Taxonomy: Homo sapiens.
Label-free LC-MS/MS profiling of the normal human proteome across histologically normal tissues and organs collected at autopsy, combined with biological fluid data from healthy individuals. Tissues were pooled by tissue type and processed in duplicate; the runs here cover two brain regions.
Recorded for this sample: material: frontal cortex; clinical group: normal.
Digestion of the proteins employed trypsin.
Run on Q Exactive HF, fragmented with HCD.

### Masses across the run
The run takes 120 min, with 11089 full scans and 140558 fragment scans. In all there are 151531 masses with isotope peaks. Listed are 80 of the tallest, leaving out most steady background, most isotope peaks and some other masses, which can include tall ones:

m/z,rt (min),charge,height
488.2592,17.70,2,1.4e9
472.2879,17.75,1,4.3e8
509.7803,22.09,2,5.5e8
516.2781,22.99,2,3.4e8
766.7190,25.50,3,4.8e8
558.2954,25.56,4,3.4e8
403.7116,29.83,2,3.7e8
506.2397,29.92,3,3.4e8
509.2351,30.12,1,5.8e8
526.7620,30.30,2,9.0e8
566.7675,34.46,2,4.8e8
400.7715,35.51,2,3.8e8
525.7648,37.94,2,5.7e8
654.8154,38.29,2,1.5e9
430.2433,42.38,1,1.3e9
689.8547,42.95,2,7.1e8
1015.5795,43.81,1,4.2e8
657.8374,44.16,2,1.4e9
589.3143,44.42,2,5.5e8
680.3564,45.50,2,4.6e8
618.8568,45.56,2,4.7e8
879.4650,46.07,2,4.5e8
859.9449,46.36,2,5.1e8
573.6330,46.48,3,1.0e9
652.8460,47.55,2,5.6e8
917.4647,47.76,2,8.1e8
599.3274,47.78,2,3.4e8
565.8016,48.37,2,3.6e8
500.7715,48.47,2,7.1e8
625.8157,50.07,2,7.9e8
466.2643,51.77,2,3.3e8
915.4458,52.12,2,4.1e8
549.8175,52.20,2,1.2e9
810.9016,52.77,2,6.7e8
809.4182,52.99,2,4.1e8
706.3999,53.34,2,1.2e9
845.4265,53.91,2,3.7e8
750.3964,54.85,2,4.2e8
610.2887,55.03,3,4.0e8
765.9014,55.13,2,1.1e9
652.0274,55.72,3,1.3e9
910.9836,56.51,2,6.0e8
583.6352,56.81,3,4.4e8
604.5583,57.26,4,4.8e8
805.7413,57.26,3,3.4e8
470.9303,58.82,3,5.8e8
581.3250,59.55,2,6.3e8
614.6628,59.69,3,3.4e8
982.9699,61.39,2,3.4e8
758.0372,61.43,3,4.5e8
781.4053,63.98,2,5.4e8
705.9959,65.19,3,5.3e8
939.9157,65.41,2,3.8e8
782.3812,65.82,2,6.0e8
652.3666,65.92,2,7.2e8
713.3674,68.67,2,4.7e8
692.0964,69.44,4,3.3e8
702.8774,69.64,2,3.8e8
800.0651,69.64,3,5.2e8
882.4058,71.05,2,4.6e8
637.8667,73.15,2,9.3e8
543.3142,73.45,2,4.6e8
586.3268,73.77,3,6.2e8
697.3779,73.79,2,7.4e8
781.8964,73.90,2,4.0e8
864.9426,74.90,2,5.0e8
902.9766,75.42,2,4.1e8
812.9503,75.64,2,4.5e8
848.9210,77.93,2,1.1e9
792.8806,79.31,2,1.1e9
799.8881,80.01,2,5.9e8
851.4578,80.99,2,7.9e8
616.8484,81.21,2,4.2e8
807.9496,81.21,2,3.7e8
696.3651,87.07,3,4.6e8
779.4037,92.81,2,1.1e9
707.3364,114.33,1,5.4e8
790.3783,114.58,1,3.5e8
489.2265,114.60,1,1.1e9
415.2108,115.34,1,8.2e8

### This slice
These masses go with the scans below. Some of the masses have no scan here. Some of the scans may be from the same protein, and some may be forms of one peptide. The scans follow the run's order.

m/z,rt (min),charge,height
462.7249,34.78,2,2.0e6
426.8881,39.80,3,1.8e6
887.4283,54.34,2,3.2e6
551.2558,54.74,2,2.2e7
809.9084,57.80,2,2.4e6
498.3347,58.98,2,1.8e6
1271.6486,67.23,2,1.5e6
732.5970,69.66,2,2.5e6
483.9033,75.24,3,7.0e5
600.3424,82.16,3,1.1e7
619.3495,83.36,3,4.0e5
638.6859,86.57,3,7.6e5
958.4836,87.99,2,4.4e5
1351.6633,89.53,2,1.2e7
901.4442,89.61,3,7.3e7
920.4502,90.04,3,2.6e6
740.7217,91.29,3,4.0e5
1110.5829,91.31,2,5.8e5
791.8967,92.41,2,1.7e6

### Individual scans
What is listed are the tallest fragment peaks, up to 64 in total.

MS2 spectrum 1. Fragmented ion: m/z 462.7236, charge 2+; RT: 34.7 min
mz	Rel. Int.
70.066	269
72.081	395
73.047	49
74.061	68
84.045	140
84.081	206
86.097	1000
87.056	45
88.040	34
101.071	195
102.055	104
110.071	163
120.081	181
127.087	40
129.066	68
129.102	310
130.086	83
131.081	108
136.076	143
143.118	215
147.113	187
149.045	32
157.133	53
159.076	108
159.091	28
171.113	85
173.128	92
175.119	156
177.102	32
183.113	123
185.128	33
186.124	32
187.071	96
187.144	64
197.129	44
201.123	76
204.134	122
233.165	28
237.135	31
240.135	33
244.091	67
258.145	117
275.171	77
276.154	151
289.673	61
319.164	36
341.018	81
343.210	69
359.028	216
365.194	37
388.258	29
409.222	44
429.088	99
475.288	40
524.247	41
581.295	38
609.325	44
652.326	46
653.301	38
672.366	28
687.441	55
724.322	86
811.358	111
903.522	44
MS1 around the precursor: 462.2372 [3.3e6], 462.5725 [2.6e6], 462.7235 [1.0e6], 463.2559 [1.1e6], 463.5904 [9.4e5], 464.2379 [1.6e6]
Peptide call: LSAEDFSR
Reliability: probable
From: Dematin (DMTN, Q08495)
Peak assignments:
84.045 → imm(E-H2O)
86.097 → imm(L/I)
88.040 → imm(D)
102.055 → imm(E)
120.081 → imm(F)
173.128 → a2+
175.119 → y1+
183.113 → b2-H2O+
201.123 → b2+
409.222 → y3+
524.247 → y4+
653.301 → y5+
724.322 → y6+
811.358 → y7+

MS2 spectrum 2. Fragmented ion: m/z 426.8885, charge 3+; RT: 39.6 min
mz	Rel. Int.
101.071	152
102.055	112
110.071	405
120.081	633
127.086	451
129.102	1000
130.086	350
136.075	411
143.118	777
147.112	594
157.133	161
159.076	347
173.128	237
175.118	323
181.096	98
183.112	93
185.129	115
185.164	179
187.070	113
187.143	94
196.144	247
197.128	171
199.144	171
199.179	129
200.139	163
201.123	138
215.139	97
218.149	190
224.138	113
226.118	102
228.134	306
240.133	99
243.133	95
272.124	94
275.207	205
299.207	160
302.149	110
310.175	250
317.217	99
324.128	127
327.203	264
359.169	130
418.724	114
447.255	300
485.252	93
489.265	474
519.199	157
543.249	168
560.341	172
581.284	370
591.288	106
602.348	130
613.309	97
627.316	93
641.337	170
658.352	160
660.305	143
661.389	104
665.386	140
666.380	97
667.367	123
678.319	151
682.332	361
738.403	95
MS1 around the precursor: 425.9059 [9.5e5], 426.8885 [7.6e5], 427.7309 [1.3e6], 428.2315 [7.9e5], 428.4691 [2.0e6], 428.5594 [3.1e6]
Peptide call: [Carbamidomethyl]-PFGC[Carbamidomethyl]VTLGDKK
Reliability: likely
From: CaM kinase-like vesicle-associated protein (CAMKV, Q8NCB2), if the peptide is right
Peak assignments:
120.081 → imm(F)
127.086 → a1+
129.102 → y1-H2O+
130.086 → y1-NH3+
147.112 → y1+
275.207 → y2+
302.149 → b2+
359.169 → b3+
447.255 → y4+
489.265 → y9++
519.199 → b4+
560.341 → y5+
661.389 → y6+

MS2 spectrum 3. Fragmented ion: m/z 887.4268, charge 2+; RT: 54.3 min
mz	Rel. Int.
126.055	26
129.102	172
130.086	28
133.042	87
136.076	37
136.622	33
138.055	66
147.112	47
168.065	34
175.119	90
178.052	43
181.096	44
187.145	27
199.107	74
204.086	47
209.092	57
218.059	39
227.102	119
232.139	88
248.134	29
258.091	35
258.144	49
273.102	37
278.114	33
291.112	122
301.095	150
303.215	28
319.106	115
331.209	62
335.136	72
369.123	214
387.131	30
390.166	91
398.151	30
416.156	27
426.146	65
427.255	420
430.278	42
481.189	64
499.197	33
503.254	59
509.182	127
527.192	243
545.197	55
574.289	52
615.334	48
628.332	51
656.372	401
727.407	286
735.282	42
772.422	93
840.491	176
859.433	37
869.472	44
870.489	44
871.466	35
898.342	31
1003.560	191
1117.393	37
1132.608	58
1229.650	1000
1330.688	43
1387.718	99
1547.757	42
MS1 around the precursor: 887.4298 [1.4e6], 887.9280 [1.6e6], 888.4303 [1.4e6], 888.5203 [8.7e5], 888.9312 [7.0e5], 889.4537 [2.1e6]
Peptide call: EPC[Carbamidomethyl]GTPEYLAPEVVGR
Reliability: confident
From: CaM kinase-like vesicle-associated protein (CAMKV, Q8NCB2)
Peak assignments:
133.042 → imm(C(cam))
136.076 → imm(Y)
175.119 → y1+
199.107 → a2+
209.092 → b2-H2O+
218.059 → C[Carbamidomethyl]G internal
227.102 → b2+
232.139 → y2+
258.091 → PC[Carbamidomethyl] internal
301.095 → C[Carbamidomethyl]GT-H2O internal
319.106 → C[Carbamidomethyl]GT internal
331.209 → y3+
369.123 → b3-H2O+
387.131 → b3+
390.166 → PEY internal
416.156 → PC[Carbamidomethyl]GT internal
426.146 → b4-H2O+
430.278 → y4+
527.192 → b5-H2O+
545.197 → b5+
574.289 → PEYLA internal
615.334 → y11++
656.372 → y6+
727.407 → y7+
840.491 → y8+
1003.560 → y9+
1132.608 → y10+
1229.650 → y11+
1330.688 → y12+
1387.718 → y13+
1547.757 → y14+

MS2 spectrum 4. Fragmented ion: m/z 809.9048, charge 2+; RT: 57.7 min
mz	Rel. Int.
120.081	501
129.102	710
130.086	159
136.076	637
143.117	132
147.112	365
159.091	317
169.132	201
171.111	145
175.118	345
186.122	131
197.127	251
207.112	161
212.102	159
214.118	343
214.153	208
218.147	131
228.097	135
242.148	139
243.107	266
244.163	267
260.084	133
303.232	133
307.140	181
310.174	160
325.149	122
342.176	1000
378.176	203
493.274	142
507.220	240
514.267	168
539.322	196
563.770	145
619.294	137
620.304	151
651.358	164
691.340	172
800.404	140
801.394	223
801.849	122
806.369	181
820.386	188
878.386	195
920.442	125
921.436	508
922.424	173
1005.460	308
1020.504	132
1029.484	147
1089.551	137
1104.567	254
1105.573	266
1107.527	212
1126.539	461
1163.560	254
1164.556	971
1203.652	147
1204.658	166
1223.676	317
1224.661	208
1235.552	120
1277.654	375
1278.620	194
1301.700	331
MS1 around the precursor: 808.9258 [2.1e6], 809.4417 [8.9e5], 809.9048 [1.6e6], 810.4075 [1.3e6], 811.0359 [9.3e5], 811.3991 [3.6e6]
Peptide call: VNQIGSVTEAIQ[Deamidated]AC[Carbamidomethyl]K
Reliability: confident
From: Gamma-enolase (ENO2, P09104)
Peak assignments:
129.102 → y1-H2O+
130.086 → y1-NH3+
147.112 → y1+
186.122 → a2+
214.118 → b2+
307.140 → y2+
325.149 → b3-NH3+
342.176 → b3+
378.176 → y3+
507.220 → y4+
620.304 → y5+
691.340 → y6+
801.394 → precursor-NH3++
820.386 → y7+
921.436 → y8+
1020.504 → y9+
1107.527 → y10+
1164.556 → y11+
1277.654 → y12+

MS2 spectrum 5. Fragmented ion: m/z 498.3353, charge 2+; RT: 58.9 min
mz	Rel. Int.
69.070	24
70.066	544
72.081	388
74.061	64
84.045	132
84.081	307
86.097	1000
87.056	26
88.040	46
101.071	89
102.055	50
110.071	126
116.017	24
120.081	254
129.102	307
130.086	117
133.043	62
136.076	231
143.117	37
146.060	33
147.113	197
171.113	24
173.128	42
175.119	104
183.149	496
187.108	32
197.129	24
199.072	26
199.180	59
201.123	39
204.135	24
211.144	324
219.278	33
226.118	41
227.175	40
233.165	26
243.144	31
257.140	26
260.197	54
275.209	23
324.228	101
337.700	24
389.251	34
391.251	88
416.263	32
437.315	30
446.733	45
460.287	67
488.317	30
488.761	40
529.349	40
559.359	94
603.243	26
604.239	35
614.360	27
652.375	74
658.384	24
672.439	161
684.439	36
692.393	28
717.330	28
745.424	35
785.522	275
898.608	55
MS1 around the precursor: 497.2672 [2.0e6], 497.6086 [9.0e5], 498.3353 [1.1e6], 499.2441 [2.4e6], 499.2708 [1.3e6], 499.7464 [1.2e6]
Peptide call: PIILVANKK
Reliability: confident
From: Rho-related GTP-binding protein RhoB (RHOB, P62745)
Peak assignments:
70.066 → imm(P)
72.081 → imm(V)
84.081 → imm(K-NH3)
86.097 → imm(L/I)
87.056 → imm(N)
129.102 → y1-H2O+
130.086 → y1-NH3+
143.117 → VA-CO internal
147.113 → y1+
171.113 → VA internal
183.149 → a2+
199.180 → II-CO internal
211.144 → b2+
227.175 → II internal
243.144 → NK internal
275.209 → y2+
324.228 → b3+
389.251 → y3+
437.315 → b4+
460.287 → y4+
559.359 → y5+
672.439 → y6+
785.522 → y7+
898.608 → y8+

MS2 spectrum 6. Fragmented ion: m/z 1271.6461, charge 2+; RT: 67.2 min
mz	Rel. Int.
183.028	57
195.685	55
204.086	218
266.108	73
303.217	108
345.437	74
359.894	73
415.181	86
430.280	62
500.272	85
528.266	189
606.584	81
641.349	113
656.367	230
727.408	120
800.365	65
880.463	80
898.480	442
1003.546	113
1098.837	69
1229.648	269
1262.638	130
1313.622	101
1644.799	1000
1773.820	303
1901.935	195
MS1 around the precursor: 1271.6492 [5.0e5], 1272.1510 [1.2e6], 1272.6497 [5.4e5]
Relative to scan 3, this peptide measures about 768.44 Da heavier. Shared peaks include scan 3's y4+, y6+, y7+, y9+ and y11+. Shifted by that mass: that scan's b5+ to 1313.622 (b12+ here).
Peptide call: LEN[Deamidated]GLIKEPC[Carbamidomethyl]GTPEYLAPEVVGR
Reliability: probable
From: CaM kinase-like vesicle-associated protein (CAMKV, Q8NCB2)
Peak assignments:
415.181 → b4+
430.280 → y4+
500.272 → a5+
528.266 → b5+
641.349 → b6+
656.367 → y6+
727.408 → y7+
880.463 → b8-H2O+
898.480 → b8+
1003.546 → y9+
1229.648 → y11+
1262.638 → precursor-H2O++
1313.622 → b12+
1644.799 → y15+
1773.820 → y16+
1901.935 → y17+

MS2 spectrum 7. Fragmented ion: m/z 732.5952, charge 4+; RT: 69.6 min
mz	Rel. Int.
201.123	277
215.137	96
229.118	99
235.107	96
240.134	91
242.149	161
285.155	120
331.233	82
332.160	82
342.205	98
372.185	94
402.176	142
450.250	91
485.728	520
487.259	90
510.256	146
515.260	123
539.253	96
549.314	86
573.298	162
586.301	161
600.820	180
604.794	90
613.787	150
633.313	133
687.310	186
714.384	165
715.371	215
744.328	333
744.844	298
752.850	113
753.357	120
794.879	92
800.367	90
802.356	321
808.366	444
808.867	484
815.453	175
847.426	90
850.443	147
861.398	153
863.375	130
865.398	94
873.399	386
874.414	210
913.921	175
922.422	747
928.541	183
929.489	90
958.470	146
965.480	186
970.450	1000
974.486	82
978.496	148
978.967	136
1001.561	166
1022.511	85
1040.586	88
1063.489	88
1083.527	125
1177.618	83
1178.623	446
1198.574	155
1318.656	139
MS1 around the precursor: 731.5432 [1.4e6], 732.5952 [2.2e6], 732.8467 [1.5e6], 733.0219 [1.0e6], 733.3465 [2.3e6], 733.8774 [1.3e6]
Peptide call: STDRLPSAHTC[Carbamidomethyl]FNQLDLPAYESFEK isolated at M+1
Reliability: probable
From: E3 ubiquitin-protein ligase HUWE1 (HUWE1, Q7Z6Z7)
Peak assignments:
201.123 → LD-CO internal
229.118 → LD internal
235.107 → AY internal
242.149 → QL internal
332.160 → PAY internal
485.728 → y8++
510.256 → y4+
539.253 → b14+++
573.298 → b5+
613.787 → b11++
687.310 → b12++
744.328 → b13++
802.356 → y6+
808.366 → b14++
808.867 → b14++ 13C
873.399 → y7+
913.921 → b16-NH3++
922.422 → b16++
965.480 → b9+
970.450 → y8+
978.967 → b17++
1083.527 → y9+
1198.574 → y10+

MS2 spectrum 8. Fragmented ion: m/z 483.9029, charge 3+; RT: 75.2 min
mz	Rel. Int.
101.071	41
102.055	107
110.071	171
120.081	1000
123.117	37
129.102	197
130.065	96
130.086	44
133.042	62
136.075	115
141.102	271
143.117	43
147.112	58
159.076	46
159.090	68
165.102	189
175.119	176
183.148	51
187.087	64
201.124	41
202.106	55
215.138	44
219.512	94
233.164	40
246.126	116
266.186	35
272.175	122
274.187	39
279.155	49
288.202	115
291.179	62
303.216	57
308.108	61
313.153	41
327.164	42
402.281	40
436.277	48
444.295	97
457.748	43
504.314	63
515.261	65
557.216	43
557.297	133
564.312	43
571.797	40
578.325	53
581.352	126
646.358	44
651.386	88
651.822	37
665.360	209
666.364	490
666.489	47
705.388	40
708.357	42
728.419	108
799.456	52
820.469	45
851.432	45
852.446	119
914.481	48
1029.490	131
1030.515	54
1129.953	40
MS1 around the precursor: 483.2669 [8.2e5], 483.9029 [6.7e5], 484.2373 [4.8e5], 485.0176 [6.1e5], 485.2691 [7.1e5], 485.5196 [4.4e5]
Peptide call: FC[Carbamidomethyl]IDDAFHGLVR
Reliability: confident
From: GTP-binding protein Rit2 (RIT2, Q99578)
Peak assignments:
110.071 → imm(H)
120.081 → imm(F)
133.042 → imm(C(cam))
175.119 → y1+
274.187 → y2+
291.179 → y5++
308.108 → b2+
444.295 → y4+
457.748 → y8++
515.261 → y9++
571.797 → y10++
581.352 → y5+
651.822 → y11++
728.419 → y6+
799.456 → y7+
914.481 → y8+

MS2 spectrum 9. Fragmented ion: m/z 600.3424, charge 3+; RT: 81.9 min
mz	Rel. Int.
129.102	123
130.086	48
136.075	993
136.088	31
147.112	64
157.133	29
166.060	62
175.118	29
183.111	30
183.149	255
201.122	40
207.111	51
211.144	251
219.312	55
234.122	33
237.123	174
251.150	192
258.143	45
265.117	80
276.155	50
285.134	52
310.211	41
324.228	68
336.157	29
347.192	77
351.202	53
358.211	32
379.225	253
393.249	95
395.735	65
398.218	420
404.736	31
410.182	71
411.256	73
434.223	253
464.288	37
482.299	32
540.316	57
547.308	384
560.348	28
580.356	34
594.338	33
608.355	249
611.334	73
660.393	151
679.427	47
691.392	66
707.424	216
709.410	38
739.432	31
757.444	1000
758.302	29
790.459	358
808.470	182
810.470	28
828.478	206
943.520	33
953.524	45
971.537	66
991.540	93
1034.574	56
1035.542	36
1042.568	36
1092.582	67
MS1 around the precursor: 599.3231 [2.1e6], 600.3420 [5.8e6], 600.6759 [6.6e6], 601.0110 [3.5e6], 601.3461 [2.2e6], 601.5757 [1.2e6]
Peptide call: IHFPLVTYAPIISAEK
Reliability: confident
From: Tubulin alpha-8 chain (TUBA8, Q9NY65)
Peak assignments:
129.102 → y1-H2O+
130.086 → y1-NH3+
136.075 → imm(Y)
147.112 → y1+
183.111 → VT-H2O internal
183.149 → PL-CO internal
201.122 → VT internal
211.144 → PL internal
237.123 → TY-CO internal
251.150 → b2+
258.143 → y2-H2O+
265.117 → TY internal
276.155 → y2+
285.134 → HF internal
310.211 → PLV internal
324.228 → PII internal
336.157 → TYA internal
347.192 → y3+
358.211 → FPL internal
379.225 → y7++
395.735 → b7-H2O++
398.218 → b3+
404.736 → b7++
411.256 → PLVT internal
434.223 → y4+
482.299 → PIISA internal
547.308 → y5+
580.356 → a5+
594.338 → precursor-H2O+++
608.355 → b5+
611.334 → PIISAE internal
660.393 → y6+
679.427 → a6+
707.424 → b6+
739.432 → y7-H2O+
757.444 → y7+
790.459 → b7-H2O+
808.470 → b7+
810.470 → y8-H2O+
828.478 → y8+
953.524 → b8-H2O+
971.537 → b8+
991.540 → y9+
1042.568 → b9+
1092.582 → y10+

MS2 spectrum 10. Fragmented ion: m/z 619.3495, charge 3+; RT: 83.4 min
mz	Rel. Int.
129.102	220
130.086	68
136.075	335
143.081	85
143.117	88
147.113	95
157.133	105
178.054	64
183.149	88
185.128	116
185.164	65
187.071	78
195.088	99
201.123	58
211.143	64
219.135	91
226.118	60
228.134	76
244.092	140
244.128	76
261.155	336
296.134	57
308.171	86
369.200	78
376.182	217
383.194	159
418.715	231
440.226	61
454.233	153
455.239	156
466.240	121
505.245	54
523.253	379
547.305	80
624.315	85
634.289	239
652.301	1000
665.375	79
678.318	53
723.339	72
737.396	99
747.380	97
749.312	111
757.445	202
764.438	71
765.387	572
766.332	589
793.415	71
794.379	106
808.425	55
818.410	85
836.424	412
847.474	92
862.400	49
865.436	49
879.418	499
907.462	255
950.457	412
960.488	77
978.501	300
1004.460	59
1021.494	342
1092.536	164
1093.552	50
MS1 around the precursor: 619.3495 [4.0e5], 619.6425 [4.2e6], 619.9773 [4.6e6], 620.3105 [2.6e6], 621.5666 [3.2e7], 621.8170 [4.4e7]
Peptide call: [Carbamidomethyl]-IHFPLVTYAPIISAEK
Reliability: unlikely
Lower-ranked matches: IH[Carbamidomethyl]FPLVTYAPIISAEK (unlikely)
Same sequence; the site is what is uncertain.
From: Tubulin alpha-8 chain (TUBA8, Q9NY65), if the peptide is right
Peak assignments for the first candidate:
129.102 → y1-H2O+
130.086 → y1-NH3+
136.075 → imm(Y)
143.117 → a1+
147.113 → y1+
308.171 → b2+
455.239 → b3+
547.305 → y5+
665.375 → b5+
757.445 → y7+
764.438 → b6+
847.474 → b7-H2O+

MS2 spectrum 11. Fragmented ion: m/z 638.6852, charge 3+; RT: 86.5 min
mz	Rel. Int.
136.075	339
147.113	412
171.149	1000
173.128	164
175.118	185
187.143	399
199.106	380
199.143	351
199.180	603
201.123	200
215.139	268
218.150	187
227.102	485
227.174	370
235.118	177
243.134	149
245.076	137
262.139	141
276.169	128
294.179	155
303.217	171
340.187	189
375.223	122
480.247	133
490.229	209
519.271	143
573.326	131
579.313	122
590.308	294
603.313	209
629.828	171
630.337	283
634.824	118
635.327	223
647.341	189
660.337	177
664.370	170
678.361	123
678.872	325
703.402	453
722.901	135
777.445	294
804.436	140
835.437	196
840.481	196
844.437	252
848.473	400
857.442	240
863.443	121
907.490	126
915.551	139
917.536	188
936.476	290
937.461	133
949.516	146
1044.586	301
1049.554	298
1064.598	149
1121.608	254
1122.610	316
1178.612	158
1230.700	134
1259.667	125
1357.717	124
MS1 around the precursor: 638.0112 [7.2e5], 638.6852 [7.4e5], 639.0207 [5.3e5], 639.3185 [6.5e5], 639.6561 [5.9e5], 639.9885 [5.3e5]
Peptide call: ILENSEALELVKEAIDK
Reliability: confident
From: Gamma-enolase (ENO2, P09104)
Peak assignments:
147.113 → y1+
199.180 → a2+
227.174 → b2+
262.139 → y2+
375.223 → y3+
703.402 → y6+
722.901 → y13++
835.437 → y15-H2O++
844.437 → y15++
915.551 → y8+
1044.586 → y9+

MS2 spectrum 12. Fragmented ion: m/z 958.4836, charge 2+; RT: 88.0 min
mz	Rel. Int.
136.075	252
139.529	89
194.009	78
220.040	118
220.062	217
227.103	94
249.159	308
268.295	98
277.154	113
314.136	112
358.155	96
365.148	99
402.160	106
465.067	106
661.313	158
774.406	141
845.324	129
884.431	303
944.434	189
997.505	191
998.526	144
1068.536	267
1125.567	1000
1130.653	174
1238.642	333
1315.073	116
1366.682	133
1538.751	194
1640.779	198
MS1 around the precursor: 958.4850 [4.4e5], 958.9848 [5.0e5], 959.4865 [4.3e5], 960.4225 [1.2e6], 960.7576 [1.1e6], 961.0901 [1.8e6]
Peptide call: YITGDQLGALYQD[Carbamidomethyl]FVR
Reliability: unlikely
From: Gamma-enolase (ENO2, P09104), if the peptide is right
Peak assignments:
136.075 → imm(Y)
249.159 → a2+
277.154 → b2+
402.160 → TGDQ internal
884.431 → y6+
997.505 → y7+
1068.536 → y8+
1125.567 → y9+
1238.642 → y10+
1366.682 → y11+
1538.751 → y13+

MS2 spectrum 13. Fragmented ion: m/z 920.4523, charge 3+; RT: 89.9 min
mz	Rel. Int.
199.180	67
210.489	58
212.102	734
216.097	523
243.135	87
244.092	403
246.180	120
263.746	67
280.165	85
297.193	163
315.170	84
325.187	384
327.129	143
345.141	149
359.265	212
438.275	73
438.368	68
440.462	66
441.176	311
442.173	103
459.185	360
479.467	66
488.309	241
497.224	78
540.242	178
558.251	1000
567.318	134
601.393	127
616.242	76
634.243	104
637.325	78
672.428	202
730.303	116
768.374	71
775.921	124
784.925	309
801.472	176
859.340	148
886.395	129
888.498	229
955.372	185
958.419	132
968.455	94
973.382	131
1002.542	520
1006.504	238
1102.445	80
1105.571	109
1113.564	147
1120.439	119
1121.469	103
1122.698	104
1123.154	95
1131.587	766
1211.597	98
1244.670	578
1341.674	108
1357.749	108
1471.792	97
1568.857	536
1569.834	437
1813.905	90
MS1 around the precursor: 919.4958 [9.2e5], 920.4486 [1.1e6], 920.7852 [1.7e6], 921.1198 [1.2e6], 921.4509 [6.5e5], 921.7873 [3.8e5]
Peptide call: [Carbamidomethyl]-DATNVGDEGGFAPNILENSEALELVK
Reliability: likely
From: Gamma-enolase (ENO2, P09104), if the peptide is right
Peak assignments:
212.102 → PN internal
216.097 → a2+
243.135 → LE internal
244.092 → b2+
246.180 → y2+
325.187 → PNI internal
327.129 → b3-H2O+
345.141 → b3+
359.265 → y3+
441.176 → b4-H2O+
459.185 → b4+
488.309 → y4+
540.242 → b5-H2O+
558.251 → b5+
601.393 → y5+
672.428 → y6+
730.303 → b7+
775.921 → y14-H2O++
784.925 → y14++
801.472 → y7+
859.340 → b8+
888.498 → y8+
955.372 → b10-H2O+
973.382 → b10+
1002.542 → y9+
1006.504 → y19-H2O++
1102.445 → b11-H2O+
1113.564 → y10-H2O+
1120.439 → b11+
1131.587 → y10+
1244.670 → y11+
1357.749 → y12+
1471.792 → y13+
1568.857 → y14+

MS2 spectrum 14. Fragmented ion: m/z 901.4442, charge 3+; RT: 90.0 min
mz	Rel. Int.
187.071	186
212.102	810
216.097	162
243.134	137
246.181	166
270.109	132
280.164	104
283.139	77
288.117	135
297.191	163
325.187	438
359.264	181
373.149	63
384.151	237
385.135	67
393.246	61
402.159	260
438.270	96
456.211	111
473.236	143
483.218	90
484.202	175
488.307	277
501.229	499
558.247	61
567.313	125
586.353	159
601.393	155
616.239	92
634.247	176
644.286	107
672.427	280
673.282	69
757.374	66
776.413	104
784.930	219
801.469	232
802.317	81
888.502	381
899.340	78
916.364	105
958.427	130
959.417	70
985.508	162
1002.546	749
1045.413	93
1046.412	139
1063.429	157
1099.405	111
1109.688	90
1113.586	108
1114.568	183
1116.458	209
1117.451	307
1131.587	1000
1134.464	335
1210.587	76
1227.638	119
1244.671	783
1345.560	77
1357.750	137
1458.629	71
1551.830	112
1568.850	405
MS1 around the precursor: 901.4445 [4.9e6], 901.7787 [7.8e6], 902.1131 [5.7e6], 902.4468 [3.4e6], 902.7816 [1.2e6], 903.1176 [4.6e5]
Peptide call: DATNVGDEGGFAPNILENSEALELVK
Reliability: confident
From: Gamma-enolase (ENO2, P09104)
Peak assignments:
187.071 → b2+
212.102 → PN internal
216.097 → TN internal
243.134 → LE internal
246.181 → y2+
270.109 → b3-H2O+
283.139 → APN internal
288.117 → b3+
325.187 → PNI internal
359.264 → y3+
384.151 → b4-H2O+
385.135 → b4-NH3+
402.159 → b4+
438.270 → PNIL internal
473.236 → a5+
483.218 → b5-H2O+
484.202 → b5-NH3+
488.307 → y4+
501.229 → b5+
558.247 → b6+
567.313 → PNILE internal
601.393 → y5+
672.427 → y6+
673.282 → b7+
776.413 → y14-NH3++
784.930 → y14++
801.469 → y7+
802.317 → b8+
888.502 → y8+
899.340 → b10-NH3+
916.364 → b10+
985.508 → y9-NH3+
1002.546 → y9+
1045.413 → b11-H2O+
1046.412 → b11-NH3+
1063.429 → b11+
1113.586 → y10-H2O+
1114.568 → y10-NH3+
1116.458 → b12-H2O+
1117.451 → b12-NH3+
1131.587 → y10+
1134.464 → b12+
1227.638 → y11-NH3+
1244.671 → y11+
1345.560 → b14+
1357.750 → y12+
1551.830 → y14-NH3+
1568.850 → y14+

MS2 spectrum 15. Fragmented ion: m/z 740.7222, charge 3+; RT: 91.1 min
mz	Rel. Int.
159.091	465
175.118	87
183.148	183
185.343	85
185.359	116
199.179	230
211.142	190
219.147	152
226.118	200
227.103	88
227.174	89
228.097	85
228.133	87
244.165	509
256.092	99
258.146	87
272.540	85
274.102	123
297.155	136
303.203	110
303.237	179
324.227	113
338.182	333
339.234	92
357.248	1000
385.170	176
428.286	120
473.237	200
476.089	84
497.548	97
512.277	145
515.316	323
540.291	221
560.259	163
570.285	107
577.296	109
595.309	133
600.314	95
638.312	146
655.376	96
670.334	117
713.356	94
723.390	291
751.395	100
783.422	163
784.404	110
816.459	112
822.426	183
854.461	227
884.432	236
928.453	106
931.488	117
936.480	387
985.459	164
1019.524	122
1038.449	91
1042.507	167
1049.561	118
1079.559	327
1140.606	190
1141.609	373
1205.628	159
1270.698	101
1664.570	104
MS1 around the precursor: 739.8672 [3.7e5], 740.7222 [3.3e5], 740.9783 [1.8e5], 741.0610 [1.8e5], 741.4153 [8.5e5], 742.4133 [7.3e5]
Peptide call: ILDGGNPFLDVPQALSATTYK
Reliability: probable
From: PH and SEC7 domain-containing protein 2 (PSD2, Q9BQI7)
Peak assignments:
199.179 → a2+
227.174 → b2+
297.155 → PQA internal
473.237 → PFLD internal
512.277 → y4+
540.291 → y10++
570.285 → b6+
670.334 → y6+
783.422 → y7+
854.461 → y8+
931.488 → y18-NH3++
1042.507 → b10+
1079.559 → y10+
1141.609 → b11+

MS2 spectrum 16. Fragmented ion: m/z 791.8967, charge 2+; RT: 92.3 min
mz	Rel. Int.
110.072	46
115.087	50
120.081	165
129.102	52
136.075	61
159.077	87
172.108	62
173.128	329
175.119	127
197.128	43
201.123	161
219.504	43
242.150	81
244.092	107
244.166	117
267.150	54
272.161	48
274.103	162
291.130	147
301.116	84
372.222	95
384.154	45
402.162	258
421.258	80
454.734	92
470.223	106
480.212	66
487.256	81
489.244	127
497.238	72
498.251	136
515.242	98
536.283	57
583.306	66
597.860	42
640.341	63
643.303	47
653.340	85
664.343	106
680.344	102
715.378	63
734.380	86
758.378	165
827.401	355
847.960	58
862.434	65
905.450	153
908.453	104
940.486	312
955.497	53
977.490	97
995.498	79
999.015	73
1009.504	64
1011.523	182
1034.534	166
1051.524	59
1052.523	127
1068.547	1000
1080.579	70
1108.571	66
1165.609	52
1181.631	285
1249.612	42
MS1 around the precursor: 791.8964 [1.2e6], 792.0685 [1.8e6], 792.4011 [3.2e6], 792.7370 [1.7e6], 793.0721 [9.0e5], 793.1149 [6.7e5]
Peptide call: TGDQLGALYQDFVR
Reliability: confident
From: Gamma-enolase (ENO2, P09104)
Peak assignments:
120.081 → imm(F)
136.075 → imm(Y)
159.077 → b2+
175.119 → y1+
242.150 → QL internal
244.092 → DQ internal
274.103 → b3+
301.116 → GDQ internal
384.154 → b4-H2O+
402.162 → b4+
421.258 → y3+
497.238 → b5-H2O+
515.242 → b5+
536.283 → y4+
643.303 → b7+
664.343 → y5+
827.401 → y6+
940.486 → y7+
1011.523 → y8+
1051.524 → y9-NH3+
1068.547 → y9+
1181.631 → y10+

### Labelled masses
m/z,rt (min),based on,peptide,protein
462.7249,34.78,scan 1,LSAEDFSR,DMTN
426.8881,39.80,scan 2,[Carbamidomethyl]-PFGC[Carbamidomethyl]VTLGDKK (uncertain),"CAMKV, if the peptide is right"
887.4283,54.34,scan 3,EPC[Carbamidomethyl]GTPEYLAPEVVGR,CAMKV
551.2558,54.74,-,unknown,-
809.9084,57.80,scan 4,VNQIGSVTEAIQ[Deamidated]AC[Carbamidomethyl]K,ENO2
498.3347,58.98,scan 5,PIILVANKK,RHOB
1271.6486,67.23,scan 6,LEN[Deamidated]GLIKEPC[Carbamidomethyl]GTPEYLAPEVVGR,CAMKV
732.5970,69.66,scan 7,STDRLPSAHTC[Carbamidomethyl]FNQLDLPAYESFEK isolated at M+1,HUWE1
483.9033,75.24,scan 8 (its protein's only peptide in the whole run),FC[Carbamidomethyl]IDDAFHGLVR,RIT2 (rests on one peptide)
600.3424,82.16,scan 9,IHFPLVTYAPIISAEK,TUBA8
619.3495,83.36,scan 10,[Carbamidomethyl]-IHFPLVTYAPIISAEK (only a guess),"TUBA8, if the peptide is right"
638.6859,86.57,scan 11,ILENSEALELVKEAIDK,ENO2
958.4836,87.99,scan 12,YITGDQLGALYQD[Carbamidomethyl]FVR (only a guess),"ENO2, if the peptide is right"
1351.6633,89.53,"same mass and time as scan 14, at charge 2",DATNVGDEGGFAPNILENSEALELVK,ENO2
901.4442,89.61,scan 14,DATNVGDEGGFAPNILENSEALELVK,ENO2
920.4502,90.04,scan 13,[Carbamidomethyl]-DATNVGDEGGFAPNILENSEALELVK (uncertain),"ENO2, if the peptide is right"
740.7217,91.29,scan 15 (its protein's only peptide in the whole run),ILDGGNPFLDVPQALSATTYK,PSD2 (rests on one peptide)
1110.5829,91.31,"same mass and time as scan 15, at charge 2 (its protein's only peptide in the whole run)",ILDGGNPFLDVPQALSATTYK,PSD2 (rests on one peptide)
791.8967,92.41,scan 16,TGDQLGALYQDFVR,ENO2

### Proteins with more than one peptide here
- Scans 3 and 6: 2 peptides of CaM kinase-like vesicle-associated protein (CAMKV, Q8NCB2). These scans cover residues 172-194 of its 501 residues. Scan 2 may belong here too.
- Scans 4, 11, 14 and 16: 4 peptides of Gamma-enolase (ENO2, P09104). These scans cover residues 203-233, 272-285 and 344-358 of its 434 residues. Scans 12 and 13 may belong here too.